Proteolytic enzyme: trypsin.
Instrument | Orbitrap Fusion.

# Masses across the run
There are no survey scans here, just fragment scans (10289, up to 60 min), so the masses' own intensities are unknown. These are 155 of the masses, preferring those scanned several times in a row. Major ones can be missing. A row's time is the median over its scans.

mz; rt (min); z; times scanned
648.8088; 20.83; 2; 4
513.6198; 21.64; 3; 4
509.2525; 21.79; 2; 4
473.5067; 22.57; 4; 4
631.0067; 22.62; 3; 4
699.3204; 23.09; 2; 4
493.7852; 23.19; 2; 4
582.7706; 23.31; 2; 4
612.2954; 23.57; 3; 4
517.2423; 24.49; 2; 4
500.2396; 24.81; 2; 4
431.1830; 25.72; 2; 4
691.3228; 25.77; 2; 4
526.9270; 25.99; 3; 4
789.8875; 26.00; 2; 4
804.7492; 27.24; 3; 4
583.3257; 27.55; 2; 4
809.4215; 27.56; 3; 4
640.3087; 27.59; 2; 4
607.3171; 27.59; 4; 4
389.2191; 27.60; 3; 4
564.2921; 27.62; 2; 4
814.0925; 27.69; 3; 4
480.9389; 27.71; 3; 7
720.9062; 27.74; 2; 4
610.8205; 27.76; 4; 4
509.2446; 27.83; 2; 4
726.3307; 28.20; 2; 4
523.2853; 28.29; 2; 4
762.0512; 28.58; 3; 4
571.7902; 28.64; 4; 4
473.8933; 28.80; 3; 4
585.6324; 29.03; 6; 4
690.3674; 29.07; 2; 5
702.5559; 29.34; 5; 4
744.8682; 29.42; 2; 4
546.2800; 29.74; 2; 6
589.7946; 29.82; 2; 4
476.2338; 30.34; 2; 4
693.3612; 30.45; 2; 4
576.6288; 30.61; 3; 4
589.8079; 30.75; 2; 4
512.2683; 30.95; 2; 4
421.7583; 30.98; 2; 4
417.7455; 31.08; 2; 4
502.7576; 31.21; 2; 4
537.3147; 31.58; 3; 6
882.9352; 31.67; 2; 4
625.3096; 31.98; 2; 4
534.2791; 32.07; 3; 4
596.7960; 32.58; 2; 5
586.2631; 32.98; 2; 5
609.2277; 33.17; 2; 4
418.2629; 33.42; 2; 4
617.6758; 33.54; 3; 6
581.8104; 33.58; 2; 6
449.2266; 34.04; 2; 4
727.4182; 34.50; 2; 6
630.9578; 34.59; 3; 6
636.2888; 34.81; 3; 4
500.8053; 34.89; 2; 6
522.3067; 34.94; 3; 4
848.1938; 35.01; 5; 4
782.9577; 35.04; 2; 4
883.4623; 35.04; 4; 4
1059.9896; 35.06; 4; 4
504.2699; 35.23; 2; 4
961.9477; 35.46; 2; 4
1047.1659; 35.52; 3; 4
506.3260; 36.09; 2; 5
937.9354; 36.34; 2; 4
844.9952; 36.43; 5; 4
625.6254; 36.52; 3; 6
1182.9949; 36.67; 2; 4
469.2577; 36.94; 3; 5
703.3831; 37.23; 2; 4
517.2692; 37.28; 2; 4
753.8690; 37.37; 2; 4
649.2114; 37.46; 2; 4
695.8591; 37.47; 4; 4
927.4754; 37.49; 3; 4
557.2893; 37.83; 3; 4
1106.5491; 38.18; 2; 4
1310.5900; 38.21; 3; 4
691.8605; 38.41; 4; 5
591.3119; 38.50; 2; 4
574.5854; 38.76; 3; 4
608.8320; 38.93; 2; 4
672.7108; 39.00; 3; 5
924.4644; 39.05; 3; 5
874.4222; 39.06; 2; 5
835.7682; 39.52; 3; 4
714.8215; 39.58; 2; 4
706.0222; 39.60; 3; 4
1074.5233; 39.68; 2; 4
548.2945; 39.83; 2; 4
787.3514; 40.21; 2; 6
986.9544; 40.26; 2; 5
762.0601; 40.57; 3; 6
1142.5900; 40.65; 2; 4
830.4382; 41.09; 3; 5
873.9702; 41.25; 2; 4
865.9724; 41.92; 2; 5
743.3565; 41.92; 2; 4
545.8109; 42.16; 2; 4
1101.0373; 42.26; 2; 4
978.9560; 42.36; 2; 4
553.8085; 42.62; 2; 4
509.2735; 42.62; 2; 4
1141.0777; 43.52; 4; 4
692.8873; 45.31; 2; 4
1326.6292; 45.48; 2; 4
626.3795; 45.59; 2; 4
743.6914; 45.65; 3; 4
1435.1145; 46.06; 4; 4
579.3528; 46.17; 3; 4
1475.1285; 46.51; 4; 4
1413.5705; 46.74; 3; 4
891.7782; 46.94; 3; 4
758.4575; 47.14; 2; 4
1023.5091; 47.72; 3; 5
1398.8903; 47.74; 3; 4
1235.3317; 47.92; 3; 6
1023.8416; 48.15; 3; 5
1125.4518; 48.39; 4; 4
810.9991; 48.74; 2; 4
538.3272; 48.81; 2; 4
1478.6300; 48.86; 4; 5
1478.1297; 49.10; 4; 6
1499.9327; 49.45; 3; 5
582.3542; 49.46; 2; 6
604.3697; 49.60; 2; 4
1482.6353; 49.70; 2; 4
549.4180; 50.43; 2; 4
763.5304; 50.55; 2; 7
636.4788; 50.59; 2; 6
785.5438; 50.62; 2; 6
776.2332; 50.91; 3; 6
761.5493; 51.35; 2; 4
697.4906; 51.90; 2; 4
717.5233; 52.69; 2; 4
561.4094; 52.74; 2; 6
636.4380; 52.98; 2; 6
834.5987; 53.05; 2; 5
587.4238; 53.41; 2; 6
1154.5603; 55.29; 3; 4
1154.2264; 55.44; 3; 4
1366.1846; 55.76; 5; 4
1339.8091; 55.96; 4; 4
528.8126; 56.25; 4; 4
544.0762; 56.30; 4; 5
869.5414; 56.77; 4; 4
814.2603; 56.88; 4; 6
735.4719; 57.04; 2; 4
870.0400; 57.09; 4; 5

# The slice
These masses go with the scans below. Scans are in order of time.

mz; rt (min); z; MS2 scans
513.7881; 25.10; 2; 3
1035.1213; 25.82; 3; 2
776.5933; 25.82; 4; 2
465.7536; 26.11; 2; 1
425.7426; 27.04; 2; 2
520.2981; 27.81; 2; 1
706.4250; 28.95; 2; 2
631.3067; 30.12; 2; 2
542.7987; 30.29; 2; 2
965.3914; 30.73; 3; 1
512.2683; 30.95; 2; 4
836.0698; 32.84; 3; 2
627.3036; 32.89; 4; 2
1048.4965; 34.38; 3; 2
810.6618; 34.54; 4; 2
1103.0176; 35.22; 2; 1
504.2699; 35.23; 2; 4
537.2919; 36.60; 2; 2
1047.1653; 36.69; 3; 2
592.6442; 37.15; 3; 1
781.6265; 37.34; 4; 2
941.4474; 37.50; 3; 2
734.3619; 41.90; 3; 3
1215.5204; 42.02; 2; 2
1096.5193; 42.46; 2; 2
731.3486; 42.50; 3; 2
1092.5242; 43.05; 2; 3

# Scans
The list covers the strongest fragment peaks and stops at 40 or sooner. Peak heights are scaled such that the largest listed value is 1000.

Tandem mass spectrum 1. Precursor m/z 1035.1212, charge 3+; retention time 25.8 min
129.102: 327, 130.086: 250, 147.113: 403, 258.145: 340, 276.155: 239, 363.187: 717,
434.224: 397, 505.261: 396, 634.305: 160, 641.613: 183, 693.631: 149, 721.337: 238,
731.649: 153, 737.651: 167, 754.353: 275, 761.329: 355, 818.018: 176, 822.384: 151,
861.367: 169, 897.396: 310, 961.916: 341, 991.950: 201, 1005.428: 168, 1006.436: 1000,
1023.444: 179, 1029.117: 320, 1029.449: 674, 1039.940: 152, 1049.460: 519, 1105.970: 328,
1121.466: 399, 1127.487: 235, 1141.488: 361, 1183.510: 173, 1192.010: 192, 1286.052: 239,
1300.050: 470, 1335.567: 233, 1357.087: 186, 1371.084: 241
Best hit: RGTFYEHDDRTAASGEESSNATSEAASEK
Confidence: near certain, 99%
Could also be: none in contention
Identified fragments:
  147.113 y1
  276.155 y2
  363.187 y3
  434.224 y4
  505.261 y5
  634.305 y6
  721.337 y7
  822.384 y8
  991.950 y20^2
  1049.460 y21^2
  754.353 b6
  1006.436 b8
  1121.466 b9
  897.396 b16^2
  961.916 b17^2
  1005.428 b18^2
  1105.970 b20^2
  1141.488 b21^2
  1192.010 b22^2
  1300.050 b24^2
  1335.567 b25^2
  1371.084 b26^2
  129.102 y1-H2O
  130.086 y1-NH3
  258.145 y2-H2O
  1039.940 b19-H2O^2
  1029.117 precursor-H2O^3
  1029.449 precursor-NH3^3

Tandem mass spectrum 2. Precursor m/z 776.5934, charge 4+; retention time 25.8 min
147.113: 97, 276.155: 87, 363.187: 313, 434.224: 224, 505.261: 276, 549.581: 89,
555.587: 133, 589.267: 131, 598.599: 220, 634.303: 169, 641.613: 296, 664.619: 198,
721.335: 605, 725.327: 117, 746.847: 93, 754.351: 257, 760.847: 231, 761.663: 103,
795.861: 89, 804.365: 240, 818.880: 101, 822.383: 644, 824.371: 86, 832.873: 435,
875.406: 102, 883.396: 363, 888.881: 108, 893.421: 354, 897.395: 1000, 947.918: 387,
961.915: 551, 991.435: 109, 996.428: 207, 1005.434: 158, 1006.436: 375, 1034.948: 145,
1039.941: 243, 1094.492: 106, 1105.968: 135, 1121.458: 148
The same neutral mass as scan 1, at another charge and at about the same time. The peaks in common include that scan's y1, y2, y3, y4, y5, y6, y7 and y8.
Best hit: RGTFYEHDDRTAASGEESSNATSEAASEK
Confidence: near certain, 99%
Could also be: none in contention
Identified fragments:
  147.113 y1
  276.155 y2
  363.187 y3
  434.224 y4
  505.261 y5
  634.303 y6
  721.335 y7
  822.383 y8
  893.421 y9
  1094.492 y11
  754.351 b6
  1006.436 b8
  1121.458 b9
  725.327 b12^2
  760.847 b13^2
  804.365 b14^2
  832.873 b15^2
  555.587 b15^3
  897.395 b16^2
  598.599 b16^3
  961.915 b17^2
  641.613 b17^3
  1005.434 b18^2
  1105.968 b20^2
  875.406 y9-H2O
  888.881 b16-NH3^2
  996.428 b18-H2O^2
  1039.941 b19-H2O^2

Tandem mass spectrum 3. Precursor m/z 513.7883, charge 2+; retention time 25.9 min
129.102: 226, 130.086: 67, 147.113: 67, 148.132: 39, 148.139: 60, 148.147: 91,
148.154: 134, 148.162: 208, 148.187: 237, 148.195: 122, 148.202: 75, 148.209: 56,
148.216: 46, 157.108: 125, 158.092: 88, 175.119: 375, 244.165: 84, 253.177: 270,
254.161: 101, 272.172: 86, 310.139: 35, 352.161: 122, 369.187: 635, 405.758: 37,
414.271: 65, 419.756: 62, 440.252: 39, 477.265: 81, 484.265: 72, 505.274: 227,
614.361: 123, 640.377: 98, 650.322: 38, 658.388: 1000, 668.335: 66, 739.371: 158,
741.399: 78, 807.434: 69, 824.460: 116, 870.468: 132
Best hit: RPDPTTAIR
Confidence: near certain, 99%
Could also be: none in contention
Identified fragments:
  175.119 y1
  658.388 y6
  870.468 y8
  254.161 b2
  369.187 b3
  668.335 b6
  739.371 b7
  157.108 y1-H2O
  158.092 y1-NH3
  640.377 y6-H2O
  352.161 b3-NH3
  650.322 b6-H2O
  505.274 precursor-NH3^2
  310.139 int PDP

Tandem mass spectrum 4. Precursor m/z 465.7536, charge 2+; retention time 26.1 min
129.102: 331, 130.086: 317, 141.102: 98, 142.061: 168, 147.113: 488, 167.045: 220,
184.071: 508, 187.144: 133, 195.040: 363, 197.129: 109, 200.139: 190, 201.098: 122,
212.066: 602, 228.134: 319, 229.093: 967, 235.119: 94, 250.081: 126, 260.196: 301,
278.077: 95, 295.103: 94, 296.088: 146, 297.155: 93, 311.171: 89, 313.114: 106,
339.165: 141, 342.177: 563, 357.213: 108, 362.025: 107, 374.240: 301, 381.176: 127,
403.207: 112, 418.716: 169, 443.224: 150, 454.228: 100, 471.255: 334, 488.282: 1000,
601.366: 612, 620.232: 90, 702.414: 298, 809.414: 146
Best hit: NNTLNNIK
Confidence: near certain, 99%
Could also be: none in contention
Identified fragments:
  147.113 y1
  260.196 y2
  374.240 y3
  488.282 y4
  601.366 y5
  702.414 y6
  229.093 b2
  443.224 b4
  129.102 y1-H2O
  130.086 y1-NH3
  357.213 y3-NH3
  471.255 y4-NH3
  212.066 b2-NH3
  313.114 b3-NH3
  201.098 a2
  200.139 int LN-CO
  228.134 int LN
  342.177 int LNN

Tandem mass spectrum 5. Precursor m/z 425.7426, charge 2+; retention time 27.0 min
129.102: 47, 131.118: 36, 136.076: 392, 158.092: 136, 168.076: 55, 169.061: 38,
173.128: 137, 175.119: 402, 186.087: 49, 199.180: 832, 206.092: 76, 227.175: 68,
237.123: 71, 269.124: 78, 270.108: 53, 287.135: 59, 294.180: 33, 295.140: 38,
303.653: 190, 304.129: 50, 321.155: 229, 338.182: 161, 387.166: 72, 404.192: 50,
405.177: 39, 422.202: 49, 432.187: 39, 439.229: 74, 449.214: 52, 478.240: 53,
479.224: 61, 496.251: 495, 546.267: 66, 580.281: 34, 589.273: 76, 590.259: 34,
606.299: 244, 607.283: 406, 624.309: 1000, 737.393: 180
Best hit: LIQGTYR
Confidence: near certain, 99%
Could also be: none in contention
Identified fragments:
  175.119 y1
  338.182 y2
  439.229 y3
  496.251 y4
  624.309 y5
  737.393 y6
  227.175 b2
  158.092 y1-NH3
  321.155 y2-NH3
  422.202 y3-NH3
  478.240 y4-H2O
  479.224 y4-NH3
  606.299 y5-H2O
  607.283 y5-NH3
  303.653 y5-H2O^2
  199.180 a2
  186.087 int QG
  269.124 int QGT-H2O
  287.135 int QGT
  136.076 imm. Y

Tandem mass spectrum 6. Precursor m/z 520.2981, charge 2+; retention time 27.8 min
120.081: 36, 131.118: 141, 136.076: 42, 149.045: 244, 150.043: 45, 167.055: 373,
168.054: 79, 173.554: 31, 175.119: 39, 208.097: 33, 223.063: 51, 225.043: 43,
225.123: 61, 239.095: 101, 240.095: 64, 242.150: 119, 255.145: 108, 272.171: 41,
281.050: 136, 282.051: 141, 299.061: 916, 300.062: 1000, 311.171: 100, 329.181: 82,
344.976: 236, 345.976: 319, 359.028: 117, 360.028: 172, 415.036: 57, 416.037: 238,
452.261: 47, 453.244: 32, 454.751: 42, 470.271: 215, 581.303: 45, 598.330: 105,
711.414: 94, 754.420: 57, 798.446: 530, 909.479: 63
Best hit: LQSIQPTPR
Confidence: near certain, 99%
Could also be: none in contention
Identified fragments:
  175.119 y1
  272.171 y2
  470.271 y4
  598.330 y5
  711.414 y6
  798.446 y7
  242.150 b2
  329.181 b3
  255.145 y2-NH3
  452.261 y4-H2O
  453.244 y4-NH3
  581.303 y5-NH3
  909.479 y8-NH3
  454.751 y8-H2O^2
  225.123 b2-NH3
  311.171 b3-H2O

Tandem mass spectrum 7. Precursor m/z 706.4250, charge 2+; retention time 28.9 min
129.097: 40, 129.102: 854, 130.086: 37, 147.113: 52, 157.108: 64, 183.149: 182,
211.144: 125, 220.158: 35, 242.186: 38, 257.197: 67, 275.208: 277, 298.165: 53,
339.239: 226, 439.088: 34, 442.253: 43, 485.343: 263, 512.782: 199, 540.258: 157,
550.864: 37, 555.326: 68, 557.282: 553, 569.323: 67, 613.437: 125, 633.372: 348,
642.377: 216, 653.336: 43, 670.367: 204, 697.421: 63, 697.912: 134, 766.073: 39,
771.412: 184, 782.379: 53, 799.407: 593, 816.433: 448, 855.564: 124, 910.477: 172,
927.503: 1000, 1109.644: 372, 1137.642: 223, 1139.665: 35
Best hit: RWVDLEKPLKK
Confidence: near certain, 99%
Could also be: none in contention
Identified fragments:
  147.113 y1
  275.208 y2
  485.343 y4
  613.437 y5
  855.564 y7
  442.253 b3
  557.282 b4
  670.367 b5
  799.407 b6
  927.503 b7
  512.782 b8^2
  1137.642 b9
  569.323 b9^2
  633.372 b10^2
  129.102 y1-H2O
  130.086 y1-NH3
  257.197 y2-H2O
  540.258 b4-NH3
  653.336 b5-NH3
  782.379 b6-NH3
  910.477 b7-NH3
  771.412 a6
  1109.644 a9
  697.421 precursor-H2O^2
  697.912 precursor-NH3^2
  183.149 int PL-CO
  211.144 int PL
  242.186 int LK
  339.239 int KPL

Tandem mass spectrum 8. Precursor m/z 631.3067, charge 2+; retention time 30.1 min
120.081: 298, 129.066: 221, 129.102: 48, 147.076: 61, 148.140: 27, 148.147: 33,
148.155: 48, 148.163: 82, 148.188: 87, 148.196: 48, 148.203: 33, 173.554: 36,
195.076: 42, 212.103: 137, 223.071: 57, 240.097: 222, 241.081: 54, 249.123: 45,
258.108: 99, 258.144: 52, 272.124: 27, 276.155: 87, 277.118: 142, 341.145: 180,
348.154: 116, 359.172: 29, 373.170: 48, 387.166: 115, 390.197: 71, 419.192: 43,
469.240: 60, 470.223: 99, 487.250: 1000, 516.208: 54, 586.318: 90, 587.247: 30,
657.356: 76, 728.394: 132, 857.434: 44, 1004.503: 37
Best hit: EQFEAAVPNEK
Confidence: near certain, 99%
Could also be: none in contention
Identified fragments:
  276.155 y2
  390.197 y3
  487.250 y4
  586.318 y5
  657.356 y6
  728.394 y7
  857.434 y8
  1004.503 y9
  258.108 b2
  129.102 y1-H2O
  258.144 y2-H2O
  373.170 y3-NH3
  469.240 y4-H2O
  470.223 y4-NH3
  240.097 b2-H2O
  241.081 b2-NH3
  387.166 b3-H2O
  516.208 b4-H2O
  587.247 b5-H2O
  212.103 int PN
  249.123 int FE-CO
  272.124 int EAA
  277.118 int FE
  341.145 int PNE
  348.154 int FEA
  419.192 int FEAA
  120.081 imm. F

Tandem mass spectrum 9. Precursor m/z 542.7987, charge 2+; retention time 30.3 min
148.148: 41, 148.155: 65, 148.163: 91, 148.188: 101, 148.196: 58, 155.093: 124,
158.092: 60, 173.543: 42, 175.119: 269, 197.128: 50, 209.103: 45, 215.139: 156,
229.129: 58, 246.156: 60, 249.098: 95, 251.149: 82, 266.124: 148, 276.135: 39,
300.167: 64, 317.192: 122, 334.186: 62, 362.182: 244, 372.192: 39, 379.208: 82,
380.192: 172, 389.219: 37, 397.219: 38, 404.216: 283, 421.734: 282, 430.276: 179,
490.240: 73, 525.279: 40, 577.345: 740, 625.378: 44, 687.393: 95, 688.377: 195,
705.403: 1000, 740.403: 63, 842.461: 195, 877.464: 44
Best hit: ELHQFLAAR
Confidence: near certain, 99%
Could also be: none in contention
Identified fragments:
  175.119 y1
  246.156 y2
  317.192 y3
  430.276 y4
  577.345 y5
  705.403 y6
  842.461 y7
  421.734 y7^2
  380.192 b3
  158.092 y1-NH3
  229.129 y2-NH3
  300.167 y3-NH3
  688.377 y6-NH3
  362.182 b3-H2O
  490.240 b4-H2O
  215.139 a2
  251.149 int LH
  266.124 int HQ
  276.135 int QF
  379.208 int LHQ
  389.219 int QFL

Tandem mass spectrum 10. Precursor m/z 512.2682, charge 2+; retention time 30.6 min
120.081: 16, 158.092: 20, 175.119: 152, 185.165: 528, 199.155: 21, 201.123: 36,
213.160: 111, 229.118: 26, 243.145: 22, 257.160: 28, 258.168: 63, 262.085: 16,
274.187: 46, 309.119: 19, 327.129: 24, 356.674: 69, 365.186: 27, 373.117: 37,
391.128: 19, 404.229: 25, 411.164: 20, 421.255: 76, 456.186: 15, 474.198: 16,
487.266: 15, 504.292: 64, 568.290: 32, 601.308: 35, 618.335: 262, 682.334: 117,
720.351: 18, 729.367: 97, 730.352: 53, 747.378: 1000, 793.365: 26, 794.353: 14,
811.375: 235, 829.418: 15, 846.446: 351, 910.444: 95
Best hit: IVENM(+15.99)FVR
Confidence: near certain, 99%
Could also be: none in contention
Identified fragments:
  175.119 y1
  274.187 y2
  421.255 y3
  568.290 y4
  682.334 y5
  811.375 y6
  910.444 y7
  213.160 b2
  158.092 y1-NH3
  257.160 y2-NH3
  404.229 y3-NH3
  504.292 y4-CH4SO
  618.335 y5-CH4SO
  747.378 y6-CH4SO
  793.365 y6-H2O
  794.353 y6-NH3
  846.446 y7-CH4SO
  185.165 a2
  373.117 int ENM(+15.99)-H2O
  391.128 int ENM(+15.99)
  120.081 imm. F

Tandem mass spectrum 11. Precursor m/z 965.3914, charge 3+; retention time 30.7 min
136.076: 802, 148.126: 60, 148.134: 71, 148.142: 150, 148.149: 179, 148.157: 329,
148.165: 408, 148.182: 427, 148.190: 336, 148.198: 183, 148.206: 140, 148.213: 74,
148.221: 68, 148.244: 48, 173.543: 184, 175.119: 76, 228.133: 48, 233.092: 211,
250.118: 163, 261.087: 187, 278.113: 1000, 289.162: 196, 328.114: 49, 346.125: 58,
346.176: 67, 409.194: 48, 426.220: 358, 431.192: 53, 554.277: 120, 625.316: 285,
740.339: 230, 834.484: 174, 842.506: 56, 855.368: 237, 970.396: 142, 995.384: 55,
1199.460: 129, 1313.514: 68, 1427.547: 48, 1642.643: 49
Best hit: YNIGLDETSSEEENNNDDDDAQHNR
Confidence: near certain, 99%
Could also be: none in contention
Identified fragments:
  175.119 y1
  289.162 y2
  426.220 y3
  554.277 y4
  625.316 y5
  740.339 y6
  855.368 y7
  970.396 y8
  1199.460 y10
  1313.514 y11
  1427.547 y12
  278.113 b2
  409.194 y3-NH3
  261.087 b2-NH3
  431.192 b4-NH3
  250.118 a2
  228.133 int NI
  328.114 int DET-H2O
  346.125 int DET
  136.076 imm. Y

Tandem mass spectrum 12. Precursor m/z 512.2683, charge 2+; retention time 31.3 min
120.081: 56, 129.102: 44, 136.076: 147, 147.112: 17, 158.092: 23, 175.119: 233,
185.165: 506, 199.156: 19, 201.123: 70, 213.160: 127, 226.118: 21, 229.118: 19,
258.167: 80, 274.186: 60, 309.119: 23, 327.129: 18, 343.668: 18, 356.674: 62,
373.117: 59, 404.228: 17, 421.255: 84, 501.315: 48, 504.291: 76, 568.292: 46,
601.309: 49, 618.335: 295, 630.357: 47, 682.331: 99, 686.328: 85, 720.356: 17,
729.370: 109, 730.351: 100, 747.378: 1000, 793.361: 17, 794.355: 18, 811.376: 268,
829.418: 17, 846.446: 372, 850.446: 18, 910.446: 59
The same precursor as scan 10. Shared peaks include that scan's b2, y1, y2, y3, y4, y5, y6 and y7.
Best hit: IVENM(+15.99)FVR
Confidence: near certain, 99%
Could also be: none in contention
Identified fragments:
  175.119 y1
  274.186 y2
  421.255 y3
  568.292 y4
  682.331 y5
  811.376 y6
  910.446 y7
  213.160 b2
  158.092 y1-NH3
  404.228 y3-NH3
  504.291 y4-CH4SO
  618.335 y5-CH4SO
  747.378 y6-CH4SO
  793.361 y6-H2O
  794.355 y6-NH3
  846.446 y7-CH4SO
  185.165 a2
  120.081 imm. F

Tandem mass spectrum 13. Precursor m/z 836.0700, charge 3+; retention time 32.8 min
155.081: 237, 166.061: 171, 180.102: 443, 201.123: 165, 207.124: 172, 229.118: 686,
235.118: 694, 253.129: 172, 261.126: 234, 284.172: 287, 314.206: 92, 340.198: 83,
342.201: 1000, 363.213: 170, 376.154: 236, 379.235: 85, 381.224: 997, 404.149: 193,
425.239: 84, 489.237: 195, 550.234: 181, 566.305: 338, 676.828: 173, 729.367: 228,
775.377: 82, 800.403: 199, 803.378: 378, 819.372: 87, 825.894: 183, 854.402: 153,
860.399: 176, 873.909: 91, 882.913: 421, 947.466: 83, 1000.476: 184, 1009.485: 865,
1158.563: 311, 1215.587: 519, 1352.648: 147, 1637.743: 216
Best hit: LDLM(+15.99)PGVGGPGSGHGPNFAYGGAPHK
Confidence: near certain, 99%
Could also be: none in contention
Identified fragments:
  284.172 y2
  381.224 y3
  566.305 y6
  729.367 y7
  800.403 y8
  947.466 y9
  1158.563 y11
  1215.587 y12
  1352.648 y13
  676.828 y13^2
  825.894 y17^2
  854.402 y18^2
  882.913 y19^2
  1009.485 y22^2
  229.118 b2
  342.201 b3
  489.237 b4
  363.213 y3-H2O
  873.909 y19-H2O^2
  1000.476 y22-H2O^2
  425.239 b4-CH4SO
  201.123 a2
  314.206 a3
  155.081 int PG
  207.124 int PH-CO
  235.118 int PH
  261.126 int LM(+15.99)
  376.154 int DLM(+15.99)

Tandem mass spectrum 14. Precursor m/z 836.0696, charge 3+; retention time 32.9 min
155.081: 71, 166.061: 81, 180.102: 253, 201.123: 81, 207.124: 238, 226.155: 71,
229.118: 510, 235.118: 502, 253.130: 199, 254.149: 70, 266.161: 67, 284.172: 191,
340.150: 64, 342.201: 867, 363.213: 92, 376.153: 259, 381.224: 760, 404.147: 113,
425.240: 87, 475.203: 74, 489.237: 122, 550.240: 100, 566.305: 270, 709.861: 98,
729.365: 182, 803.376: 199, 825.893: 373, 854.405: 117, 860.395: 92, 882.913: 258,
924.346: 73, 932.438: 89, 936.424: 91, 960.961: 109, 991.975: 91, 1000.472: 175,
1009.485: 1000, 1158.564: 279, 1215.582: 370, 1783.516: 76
The same precursor as scan 13 and at about the same time. Shared peaks include that scan's y6, y7, y11, y12, y17^2, y18^2, y19^2 and y22^2.
Best hit: LDLM(+15.99)PGVGGPGSGHGPNFAYGGAPHK
Confidence: near certain, 99%
Could also be: none in contention
Identified fragments:
  284.172 y2
  381.224 y3
  566.305 y6
  729.365 y7
  1158.564 y11
  1215.582 y12
  825.893 y17^2
  854.405 y18^2
  882.913 y19^2
  932.438 y20^2
  960.961 y21^2
  1009.485 y22^2
  229.118 b2
  342.201 b3
  489.237 b4
  266.161 y2-H2O
  363.213 y3-H2O
  1000.472 y22-H2O^2
  425.240 b4-CH4SO
  201.123 a2
  155.081 int PG
  207.124 int PH-CO
  235.118 int PH
  254.149 int PGV
  376.153 int DLM(+15.99)

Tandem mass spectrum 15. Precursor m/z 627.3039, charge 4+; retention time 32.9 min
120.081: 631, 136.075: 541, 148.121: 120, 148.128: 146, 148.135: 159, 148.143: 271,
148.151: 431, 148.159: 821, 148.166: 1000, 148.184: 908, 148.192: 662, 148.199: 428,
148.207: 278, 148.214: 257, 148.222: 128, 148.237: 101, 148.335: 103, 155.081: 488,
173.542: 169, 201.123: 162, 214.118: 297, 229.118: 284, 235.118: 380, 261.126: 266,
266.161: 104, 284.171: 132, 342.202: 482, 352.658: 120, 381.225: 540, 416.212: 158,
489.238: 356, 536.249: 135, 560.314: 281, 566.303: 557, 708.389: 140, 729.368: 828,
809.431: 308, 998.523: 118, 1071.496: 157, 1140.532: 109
The same neutral mass as scan 14, in a different charge state and at about the same time. The peaks in common include that scan's b2, b3, b4, y2, y3, y6 and y7.
Best hit: LDLM(+15.99)PGVGGPGSGHGPNFAYGGAPHK
Confidence: very likely, 90%
Could also be: none in contention
Identified fragments:
  284.171 y2
  381.225 y3
  566.303 y6
  729.368 y7
  229.118 b2
  342.202 b3
  489.238 b4
  266.161 y2-H2O
  201.123 a2
  214.118 int GVG
  120.081 imm. F
  136.075 imm. Y

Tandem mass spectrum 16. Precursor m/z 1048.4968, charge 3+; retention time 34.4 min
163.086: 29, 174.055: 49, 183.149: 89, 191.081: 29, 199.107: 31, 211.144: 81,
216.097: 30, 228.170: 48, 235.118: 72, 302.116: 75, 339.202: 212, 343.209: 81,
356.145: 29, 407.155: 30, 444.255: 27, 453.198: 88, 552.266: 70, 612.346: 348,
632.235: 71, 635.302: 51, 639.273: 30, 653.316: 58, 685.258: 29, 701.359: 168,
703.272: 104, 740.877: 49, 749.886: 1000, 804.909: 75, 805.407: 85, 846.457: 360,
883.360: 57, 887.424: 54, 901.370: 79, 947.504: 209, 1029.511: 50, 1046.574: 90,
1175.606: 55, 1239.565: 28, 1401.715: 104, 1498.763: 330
Best hit: ESW(+3.99)PGM(+15.99)GSGEAPTPLQPPEEVTPHPATPAR
Confidence: long shot, 30%
Could also be: ESW(+3.99)P(+15.99)GMGSGEAPTPLQPPEEVTPHPATPAR - long shot, 10%
Identified fragments (top candidate):
  343.209 y3
  444.255 y4
  612.346 y6
  846.457 y8
  947.504 y9
  1046.574 y10
  1175.606 y11
  1401.715 y13
  701.359 y13^2
  1498.763 y14
  749.886 y14^2
  407.155 b3
  740.877 y14-H2O^2
  804.909 y15-H2O^2
  805.407 y15-NH3^2
  183.149 int PL-CO
  199.107 int PT
  211.144 int PL
  235.118 int PH
  302.116 int PGM(+15.99)
  339.202 int PLQ
  356.145 int PEE
  453.198 int PPEE
  552.266 int PPEEV
  653.316 int PPEEVT

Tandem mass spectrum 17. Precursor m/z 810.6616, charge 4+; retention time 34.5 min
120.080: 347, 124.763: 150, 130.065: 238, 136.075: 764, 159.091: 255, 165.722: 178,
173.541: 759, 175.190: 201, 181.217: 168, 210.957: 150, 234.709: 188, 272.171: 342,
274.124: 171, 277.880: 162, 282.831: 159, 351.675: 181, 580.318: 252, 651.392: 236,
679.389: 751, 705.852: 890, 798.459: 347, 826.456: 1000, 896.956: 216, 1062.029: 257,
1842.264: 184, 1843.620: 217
Best hit: not identified

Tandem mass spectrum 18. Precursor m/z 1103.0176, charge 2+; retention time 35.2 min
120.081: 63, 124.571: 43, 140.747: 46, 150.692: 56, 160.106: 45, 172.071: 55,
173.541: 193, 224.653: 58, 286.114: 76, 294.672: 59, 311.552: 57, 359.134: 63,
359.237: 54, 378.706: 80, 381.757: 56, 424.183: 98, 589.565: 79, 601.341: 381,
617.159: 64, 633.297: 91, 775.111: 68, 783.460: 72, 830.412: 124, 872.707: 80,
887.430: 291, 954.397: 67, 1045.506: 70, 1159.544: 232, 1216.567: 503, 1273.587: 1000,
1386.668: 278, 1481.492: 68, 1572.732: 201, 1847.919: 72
Best hit: SLNGNFGELGGGGGTGGGDNQLAR
Confidence: very likely, 90%
Could also be: none in contention
Identified fragments:
  359.237 y3
  601.341 y5
  830.412 y8
  887.430 y9
  1045.506 y11
  1159.544 y13
  1216.567 y14
  1273.587 y15
  1386.668 y16
  1572.732 y18
  633.297 b6
  172.071 int NG
  286.114 int NGN
  120.081 imm. F

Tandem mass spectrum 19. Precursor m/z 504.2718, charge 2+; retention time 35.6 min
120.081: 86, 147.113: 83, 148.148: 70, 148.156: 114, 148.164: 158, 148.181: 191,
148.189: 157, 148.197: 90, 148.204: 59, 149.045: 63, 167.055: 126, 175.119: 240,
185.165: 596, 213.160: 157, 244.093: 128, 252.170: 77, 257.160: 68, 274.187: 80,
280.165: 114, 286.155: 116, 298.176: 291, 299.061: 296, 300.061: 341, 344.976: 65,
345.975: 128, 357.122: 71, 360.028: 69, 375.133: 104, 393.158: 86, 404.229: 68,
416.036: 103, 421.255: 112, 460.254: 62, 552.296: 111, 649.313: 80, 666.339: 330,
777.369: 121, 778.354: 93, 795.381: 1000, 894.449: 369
Compared with scan 10, the neutral mass is about 15.99 Da lighter. Shared peaks include that scan's b2, y1, y2 and y3. Shifted by that mass: scan 10's y4 to 552.296, y5 to 666.339, y6 to 795.381, y7 to 894.449.
Best hit: IVENMFVR
Confidence: near certain, 99%
Could also be: none in contention
Identified fragments:
  175.119 y1
  274.187 y2
  421.255 y3
  552.296 y4
  666.339 y5
  795.381 y6
  894.449 y7
  213.160 b2
  257.160 y2-NH3
  404.229 y3-NH3
  649.313 y5-NH3
  777.369 y6-H2O
  778.354 y6-NH3
  185.165 a2
  244.093 int EN
  357.122 int ENM-H2O
  375.133 int ENM
  393.158 int NMF
  120.081 imm. F

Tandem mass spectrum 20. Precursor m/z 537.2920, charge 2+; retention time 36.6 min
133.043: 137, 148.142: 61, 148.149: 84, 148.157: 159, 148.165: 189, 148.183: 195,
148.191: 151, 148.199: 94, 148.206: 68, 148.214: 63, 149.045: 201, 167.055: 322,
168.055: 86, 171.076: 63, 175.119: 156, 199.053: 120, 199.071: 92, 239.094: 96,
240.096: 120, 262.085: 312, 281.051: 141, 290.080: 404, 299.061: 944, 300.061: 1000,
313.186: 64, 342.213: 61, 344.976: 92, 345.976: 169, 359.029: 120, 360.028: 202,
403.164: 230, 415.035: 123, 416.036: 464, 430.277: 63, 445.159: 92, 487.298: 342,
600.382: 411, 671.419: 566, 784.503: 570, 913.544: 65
Best hit: C(+57.02)ELALGALAR
Confidence: near certain, 99%
Could also be: none in contention
Identified fragments:
  175.119 y1
  430.277 y4
  487.298 y5
  600.382 y6
  671.419 y7
  784.503 y8
  913.544 y9
  290.080 b2
  403.164 b3
  342.213 y3-NH3
  133.043 a1
  262.085 a2
  313.186 int ALGA

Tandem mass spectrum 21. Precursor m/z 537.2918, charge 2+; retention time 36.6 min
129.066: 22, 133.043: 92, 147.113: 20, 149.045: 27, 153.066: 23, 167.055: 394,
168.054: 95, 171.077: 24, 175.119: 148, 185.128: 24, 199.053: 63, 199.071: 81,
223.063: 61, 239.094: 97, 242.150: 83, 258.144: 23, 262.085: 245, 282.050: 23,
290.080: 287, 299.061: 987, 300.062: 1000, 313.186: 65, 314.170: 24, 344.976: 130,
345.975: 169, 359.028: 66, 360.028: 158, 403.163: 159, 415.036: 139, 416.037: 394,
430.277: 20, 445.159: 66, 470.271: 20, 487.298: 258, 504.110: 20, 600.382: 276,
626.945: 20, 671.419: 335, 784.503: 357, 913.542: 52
The same precursor as scan 20 and at about the same time. Shared peaks include scan 20's b3, y1, y4, y5, y6, y7, y8 and y9.
Best hit: C(+57.02)ELALGALAR
Confidence: near certain, 99%
Could also be: none in contention
Identified fragments:
  175.119 y1
  430.277 y4
  487.298 y5
  600.382 y6
  671.419 y7
  784.503 y8
  913.542 y9
  290.080 b2
  403.163 b3
  470.271 y5-NH3
  133.043 a1
  262.085 a2
  242.150 int ALG
  313.186 int ALGA
  314.170 int ELA

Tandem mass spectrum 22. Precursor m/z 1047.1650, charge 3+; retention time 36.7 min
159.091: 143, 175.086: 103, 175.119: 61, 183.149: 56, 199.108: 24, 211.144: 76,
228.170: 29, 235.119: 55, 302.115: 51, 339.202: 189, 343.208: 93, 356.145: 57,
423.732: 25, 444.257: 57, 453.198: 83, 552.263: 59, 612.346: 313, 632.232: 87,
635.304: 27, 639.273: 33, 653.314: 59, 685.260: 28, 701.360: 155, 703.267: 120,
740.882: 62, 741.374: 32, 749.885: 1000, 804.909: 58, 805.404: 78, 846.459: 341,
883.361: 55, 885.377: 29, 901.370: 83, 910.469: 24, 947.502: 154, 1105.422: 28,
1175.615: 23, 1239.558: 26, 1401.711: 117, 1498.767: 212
Best hit: ESWPGM(+15.99)GSGEAPTPLQPPEEVTPHPATPAR
Confidence: very likely, 85%
Could also be: none in contention
Identified fragments:
  175.119 y1
  343.208 y3
  444.257 y4
  612.346 y6
  846.459 y8
  423.732 y8^2
  947.502 y9
  1175.615 y11
  1401.711 y13
  701.360 y13^2
  1498.767 y14
  749.885 y14^2
  1105.422 b11
  740.882 y14-H2O^2
  741.374 y14-NH3^2
  804.909 y15-H2O^2
  805.404 y15-NH3^2
  910.469 y17-NH3^2
  183.149 int PL-CO
  199.108 int PT
  211.144 int PL
  235.119 int PH
  302.115 int PGM(+15.99)
  339.202 int PLQ
  356.145 int PEE
  453.198 int PPEE
  552.263 int PPEEV
  653.314 int PPEEVT
  159.091 imm. W

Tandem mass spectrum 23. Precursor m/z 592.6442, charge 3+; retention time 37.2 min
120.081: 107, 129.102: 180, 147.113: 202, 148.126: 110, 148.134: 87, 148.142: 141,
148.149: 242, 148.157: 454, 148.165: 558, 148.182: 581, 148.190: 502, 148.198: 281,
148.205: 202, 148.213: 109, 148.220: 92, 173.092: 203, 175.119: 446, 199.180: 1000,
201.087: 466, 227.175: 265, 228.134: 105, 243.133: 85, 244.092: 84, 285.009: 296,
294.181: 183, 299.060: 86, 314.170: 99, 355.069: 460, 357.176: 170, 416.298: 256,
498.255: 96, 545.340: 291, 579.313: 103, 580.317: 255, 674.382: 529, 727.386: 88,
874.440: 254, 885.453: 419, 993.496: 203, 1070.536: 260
Best hit: IIAELNETW(+31.99)EEKLR
Confidence: toss-up, 40%
Could also be: none in contention
Identified fragments:
  175.119 y1
  416.298 y3
  545.340 y4
  674.382 y5
  993.496 y7
  227.175 b2
  874.440 y6-H2O
  199.180 a2
  314.170 int IAE
  357.176 int ELN

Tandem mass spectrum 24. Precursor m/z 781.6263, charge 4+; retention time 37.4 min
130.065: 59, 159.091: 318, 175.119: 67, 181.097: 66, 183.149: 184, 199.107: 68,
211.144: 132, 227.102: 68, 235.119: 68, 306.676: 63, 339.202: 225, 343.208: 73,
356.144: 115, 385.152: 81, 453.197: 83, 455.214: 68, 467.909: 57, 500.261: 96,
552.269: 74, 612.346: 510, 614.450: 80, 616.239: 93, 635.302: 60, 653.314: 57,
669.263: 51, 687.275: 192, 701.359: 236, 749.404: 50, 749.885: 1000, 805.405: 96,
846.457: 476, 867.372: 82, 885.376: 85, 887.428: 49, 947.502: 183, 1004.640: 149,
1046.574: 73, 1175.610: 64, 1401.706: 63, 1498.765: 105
Relative to scan 22, this peptide measures about 16.00 Da lighter. The peaks in common include that scan's y6, y8, y9, y11, y13, y13^2, y14 and y14^2.
Best hit: ESWPGMGSGEAPTPLQPPEEVTPHPATPAR
Confidence: very likely, 90%
Could also be: none in contention
Identified fragments:
  175.119 y1
  343.208 y3
  612.346 y6
  306.676 y6^2
  749.404 y7
  846.457 y8
  947.502 y9
  1046.574 y10
  1175.610 y11
  1401.706 y13
  701.359 y13^2
  467.909 y13^3
  1498.765 y14
  749.885 y14^2
  500.261 y14^3
  805.405 y15-NH3^2
  385.152 b3-H2O
  181.097 int PT-H2O
  183.149 int PL-CO
  199.107 int PT
  211.144 int PL
  227.102 int PE
  235.119 int PH
  339.202 int PLQ
  356.144 int PEE
  453.197 int PPEE
  455.214 int PEEV
  552.269 int PPEEV
  653.314 int PPEEVT
  159.091 imm. W

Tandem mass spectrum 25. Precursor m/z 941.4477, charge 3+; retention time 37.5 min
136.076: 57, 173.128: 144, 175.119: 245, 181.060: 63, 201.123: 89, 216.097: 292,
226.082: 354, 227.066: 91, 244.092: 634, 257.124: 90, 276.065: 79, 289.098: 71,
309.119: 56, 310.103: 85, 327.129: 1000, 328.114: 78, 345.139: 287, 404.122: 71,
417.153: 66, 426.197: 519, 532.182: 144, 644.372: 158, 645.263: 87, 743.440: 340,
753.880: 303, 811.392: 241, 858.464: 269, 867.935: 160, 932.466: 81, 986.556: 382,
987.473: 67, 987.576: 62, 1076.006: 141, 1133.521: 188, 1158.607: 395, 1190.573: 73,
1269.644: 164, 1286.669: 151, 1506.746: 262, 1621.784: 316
Best hit: NETVIDC(+57.02)QQIDGYQGDKDVNELLR
Confidence: near certain, 99%
Could also be: none in contention
Identified fragments:
  175.119 y1
  644.372 y5
  743.440 y6
  858.464 y7
  986.556 y8
  1158.607 y10
  1286.669 y11
  1506.746 y13
  753.880 y13^2
  1621.784 y14
  811.392 y14^2
  867.935 y15^2
  1076.006 y18^2
  1133.521 y19^2
  244.092 b2
  345.139 b3
  1269.644 y11-NH3
  987.473 y17-NH3^2
  226.082 b2-H2O
  227.066 b2-NH3
  327.129 b3-H2O
  328.114 b3-NH3
  426.197 b4-H2O
  216.097 a2
  173.128 int TV-CO
  201.123 int TV
  257.124 int QQ
  276.065 int DC(+57.02)
  289.098 int C(+57.02)Q
  404.122 int DC(+57.02)Q
  417.153 int C(+57.02)QQ
  532.182 int DC(+57.02)QQ
  136.076 imm. Y

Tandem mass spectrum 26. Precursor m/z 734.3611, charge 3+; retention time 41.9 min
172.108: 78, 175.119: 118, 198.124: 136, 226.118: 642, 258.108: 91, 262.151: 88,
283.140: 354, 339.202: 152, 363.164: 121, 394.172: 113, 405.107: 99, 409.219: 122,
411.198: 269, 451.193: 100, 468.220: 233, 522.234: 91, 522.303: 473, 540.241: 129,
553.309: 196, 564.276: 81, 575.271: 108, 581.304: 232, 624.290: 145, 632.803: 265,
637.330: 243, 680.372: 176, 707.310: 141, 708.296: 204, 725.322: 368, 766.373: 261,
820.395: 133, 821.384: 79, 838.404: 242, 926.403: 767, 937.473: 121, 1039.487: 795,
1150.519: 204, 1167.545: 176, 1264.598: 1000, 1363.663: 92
Best hit: QEPGQQGIVPQLC(+57.02)EDLFSR
Confidence: near certain, 99%
Could also be: none in contention
Identified fragments:
  175.119 y1
  262.151 y2
  409.219 y3
  522.303 y4
  637.330 y5
  766.373 y6
  926.403 y7
  1039.487 y8
  1167.545 y9
  1264.598 y10
  632.803 y10^2
  1363.663 y11
  258.108 b2
  540.241 b5
  725.322 b7
  838.404 b8
  937.473 b9
  1150.519 y9-NH3
  575.271 y9-H2O^2
  624.290 y10-NH3^2
  394.172 b4-H2O
  522.234 b5-H2O
  707.310 b7-H2O
  708.296 b7-NH3
  820.395 b8-H2O
  821.384 b8-NH3
  198.124 int PQ-CO
  226.118 int PQ
  283.140 int PGQ
  339.202 int PQL
  405.107 int C(+57.02)ED
  411.198 int PGQQ
  468.220 int PGQQG
  581.304 int PGQQGI

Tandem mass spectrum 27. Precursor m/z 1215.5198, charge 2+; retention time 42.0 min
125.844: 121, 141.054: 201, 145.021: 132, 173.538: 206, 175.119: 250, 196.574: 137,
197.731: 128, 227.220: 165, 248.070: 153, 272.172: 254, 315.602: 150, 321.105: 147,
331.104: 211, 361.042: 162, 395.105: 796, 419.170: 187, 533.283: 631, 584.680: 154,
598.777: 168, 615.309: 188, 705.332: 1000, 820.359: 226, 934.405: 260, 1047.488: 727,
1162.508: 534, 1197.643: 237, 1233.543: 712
Best hit: M(+15.99)SC(+57.02)AEFIDNLADLNDGDNFPR
Confidence: near certain, 99%
Could also be: none in contention
Identified fragments:
  175.119 y1
  272.172 y2
  533.283 y4
  705.332 y6
  820.359 y7
  934.405 y8
  1047.488 y9
  1162.508 y10
  1233.543 y11
  395.105 b3
  248.070 int SC(+57.02)

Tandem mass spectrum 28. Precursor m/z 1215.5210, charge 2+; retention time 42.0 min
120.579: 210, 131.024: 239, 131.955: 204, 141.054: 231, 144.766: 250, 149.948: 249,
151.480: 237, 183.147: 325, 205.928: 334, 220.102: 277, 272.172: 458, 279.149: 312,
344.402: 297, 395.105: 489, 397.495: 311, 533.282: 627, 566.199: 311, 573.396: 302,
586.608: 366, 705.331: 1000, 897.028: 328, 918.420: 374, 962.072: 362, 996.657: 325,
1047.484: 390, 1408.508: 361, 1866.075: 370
Same precursor as scan 27 and at about the same time. Recurring here: scan 27's b3, y2, y4, y6 and y9.
Best hit: M(+15.99)SC(+57.02)AEFIDNLADLNDGDNFPR
Confidence: very likely, 90%
Could also be: none in contention
Identified fragments:
  272.172 y2
  533.282 y4
  705.331 y6
  1047.484 y9
  395.105 b3

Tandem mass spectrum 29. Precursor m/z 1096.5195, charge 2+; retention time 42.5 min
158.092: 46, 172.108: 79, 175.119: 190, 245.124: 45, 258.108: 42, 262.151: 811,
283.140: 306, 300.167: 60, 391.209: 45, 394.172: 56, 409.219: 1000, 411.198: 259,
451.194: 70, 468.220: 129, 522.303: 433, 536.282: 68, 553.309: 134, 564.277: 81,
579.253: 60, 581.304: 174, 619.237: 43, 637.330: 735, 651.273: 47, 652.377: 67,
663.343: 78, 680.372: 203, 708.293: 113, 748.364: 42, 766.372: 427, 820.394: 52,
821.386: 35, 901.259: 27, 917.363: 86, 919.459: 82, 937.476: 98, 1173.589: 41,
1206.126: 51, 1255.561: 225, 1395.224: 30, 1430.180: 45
Against scan 26, this peptide measures about 9.04 Da lighter. Recurring here: scan 26's b2, b9, y1, y2, y3, y4, y5 and y6. Shifted by that mass: that scan's y7 to 917.363, y10 to 1255.561.
Best hit: QEPGQQGIVPQLC(+47.98)EDLFSR
Confidence: very likely, 90%
Could also be: none in contention
Identified fragments:
  175.119 y1
  262.151 y2
  409.219 y3
  522.303 y4
  637.330 y5
  766.372 y6
  917.363 y7
  1255.561 y10
  258.108 b2
  937.476 b9
  158.092 y1-NH3
  245.124 y2-NH3
  391.209 y3-H2O
  748.364 y6-H2O
  394.172 b4-H2O
  651.273 b6-NH3
  708.293 b7-NH3
  820.394 b8-H2O
  821.386 b8-NH3
  283.140 int PGQ
  411.198 int PGQQ
  468.220 int PGQQG
  581.304 int PGQQGI
  619.237 int PQLC(+47.98)E

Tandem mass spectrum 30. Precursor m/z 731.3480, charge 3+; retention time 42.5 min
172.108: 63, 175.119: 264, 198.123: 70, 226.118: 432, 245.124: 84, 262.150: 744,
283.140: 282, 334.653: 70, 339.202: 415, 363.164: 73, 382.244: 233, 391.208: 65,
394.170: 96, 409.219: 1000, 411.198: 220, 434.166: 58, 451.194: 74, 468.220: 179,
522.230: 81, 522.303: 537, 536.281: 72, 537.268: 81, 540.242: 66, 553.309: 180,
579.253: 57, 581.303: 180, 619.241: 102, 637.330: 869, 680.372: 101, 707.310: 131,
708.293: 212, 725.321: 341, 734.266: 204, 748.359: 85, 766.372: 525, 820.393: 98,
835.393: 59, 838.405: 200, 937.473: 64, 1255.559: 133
The same neutral mass as scan 29, at another charge and at about the same time. Shared peaks include that scan's b9, y1, y2, y3, y4, y5, y6 and y10.
Best hit: QEPGQQGIVPQLC(+47.98)EDLFSR
Confidence: very likely, 85%
Could also be: none in contention
Identified fragments:
  175.119 y1
  262.150 y2
  409.219 y3
  522.303 y4
  637.330 y5
  766.372 y6
  1255.559 y10
  540.242 b5
  725.321 b7
  838.405 b8
  937.473 b9
  245.124 y2-NH3
  391.208 y3-H2O
  748.359 y6-H2O
  394.170 b4-H2O
  522.230 b5-H2O
  707.310 b7-H2O
  708.293 b7-NH3
  820.393 b8-H2O
  198.123 int PQ-CO
  226.118 int PQ
  283.140 int PGQ
  339.202 int PQL
  411.198 int PGQQ
  468.220 int PGQQG
  581.303 int PGQQGI
  619.241 int PQLC(+47.98)E
  734.266 int PQLC(+47.98)ED

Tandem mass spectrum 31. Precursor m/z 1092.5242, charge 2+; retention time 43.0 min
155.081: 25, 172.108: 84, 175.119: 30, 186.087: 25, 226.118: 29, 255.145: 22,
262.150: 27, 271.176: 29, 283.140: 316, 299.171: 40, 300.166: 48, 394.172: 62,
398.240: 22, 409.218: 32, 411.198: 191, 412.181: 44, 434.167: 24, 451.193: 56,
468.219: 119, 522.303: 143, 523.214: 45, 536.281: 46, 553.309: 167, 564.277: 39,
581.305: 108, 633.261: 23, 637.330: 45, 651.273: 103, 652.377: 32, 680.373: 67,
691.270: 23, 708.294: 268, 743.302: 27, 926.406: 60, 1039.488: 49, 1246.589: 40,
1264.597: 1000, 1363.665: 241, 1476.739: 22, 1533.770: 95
Against scan 26, this peptide measures about 17.03 Da lighter. Shared peaks include scan 26's y2, y3, y4, y5, y7, y8, y10 and y11. Shifted by that mass: scan 26's b5 to 523.214, b7 to 708.294.
Best hit: (-17.03)-QEPGQQGIVPQLC(+57.02)EDLFSR
Confidence: near certain, 99%
Could also be: none in contention
Identified fragments:
  175.119 y1
  262.150 y2
  409.218 y3
  522.303 y4
  637.330 y5
  926.406 y7
  1039.488 y8
  1264.597 y10
  1363.665 y11
  1476.739 y12
  1533.770 y13
  523.214 b5
  651.273 b6
  708.294 b7
  1246.589 y10-H2O
  633.261 b6-H2O
  691.270 b7-NH3
  155.081 int PG
  186.087 int GQ
  226.118 int PQ
  283.140 int PGQ
  299.171 int QGI
  398.240 int QGIV
  411.198 int PGQQ
  412.181 int EPGQ
  468.219 int PGQQG
  581.305 int PGQQGI
  743.302 int PQLC(+57.02)ED

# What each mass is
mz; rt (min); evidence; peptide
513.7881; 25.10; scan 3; RPDPTTAIR
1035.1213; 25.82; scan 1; RGTFYEHDDRTAASGEESSNATSEAASEK
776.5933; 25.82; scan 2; RGTFYEHDDRTAASGEESSNATSEAASEK
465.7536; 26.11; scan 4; NNTLNNIK
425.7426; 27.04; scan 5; LIQGTYR
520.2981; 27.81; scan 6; LQSIQPTPR
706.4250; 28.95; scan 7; RWVDLEKPLKK
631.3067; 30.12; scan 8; EQFEAAVPNEK
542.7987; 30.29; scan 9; ELHQFLAAR
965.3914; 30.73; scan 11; YNIGLDETSSEEENNNDDDDAQHNR
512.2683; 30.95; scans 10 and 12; IVENM(+15.99)FVR
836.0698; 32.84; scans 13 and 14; LDLM(+15.99)PGVGGPGSGHGPNFAYGGAPHK
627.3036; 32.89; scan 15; LDLM(+15.99)PGVGGPGSGHGPNFAYGGAPHK
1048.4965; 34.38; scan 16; ESW(+3.99)PGM(+15.99)GSGEAPTPLQPPEEVTPHPATPAR (only a guess)
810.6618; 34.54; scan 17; unknown
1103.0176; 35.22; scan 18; SLNGNFGELGGGGGTGGGDNQLAR
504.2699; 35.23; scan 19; IVENMFVR
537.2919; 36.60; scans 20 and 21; C(+57.02)ELALGALAR
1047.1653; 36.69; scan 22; ESWPGM(+15.99)GSGEAPTPLQPPEEVTPHPATPAR
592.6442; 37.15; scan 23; IIAELNETW(+31.99)EEKLR (only a guess)
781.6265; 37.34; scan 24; ESWPGMGSGEAPTPLQPPEEVTPHPATPAR
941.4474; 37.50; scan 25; NETVIDC(+57.02)QQIDGYQGDKDVNELLR
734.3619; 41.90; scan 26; QEPGQQGIVPQLC(+57.02)EDLFSR
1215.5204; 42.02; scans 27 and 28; M(+15.99)SC(+57.02)AEFIDNLADLNDGDNFPR
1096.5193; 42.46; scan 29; QEPGQQGIVPQLC(+47.98)EDLFSR
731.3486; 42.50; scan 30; QEPGQQGIVPQLC(+47.98)EDLFSR
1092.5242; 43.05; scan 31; (-17.03)-QEPGQQGIVPQLC(+57.02)EDLFSR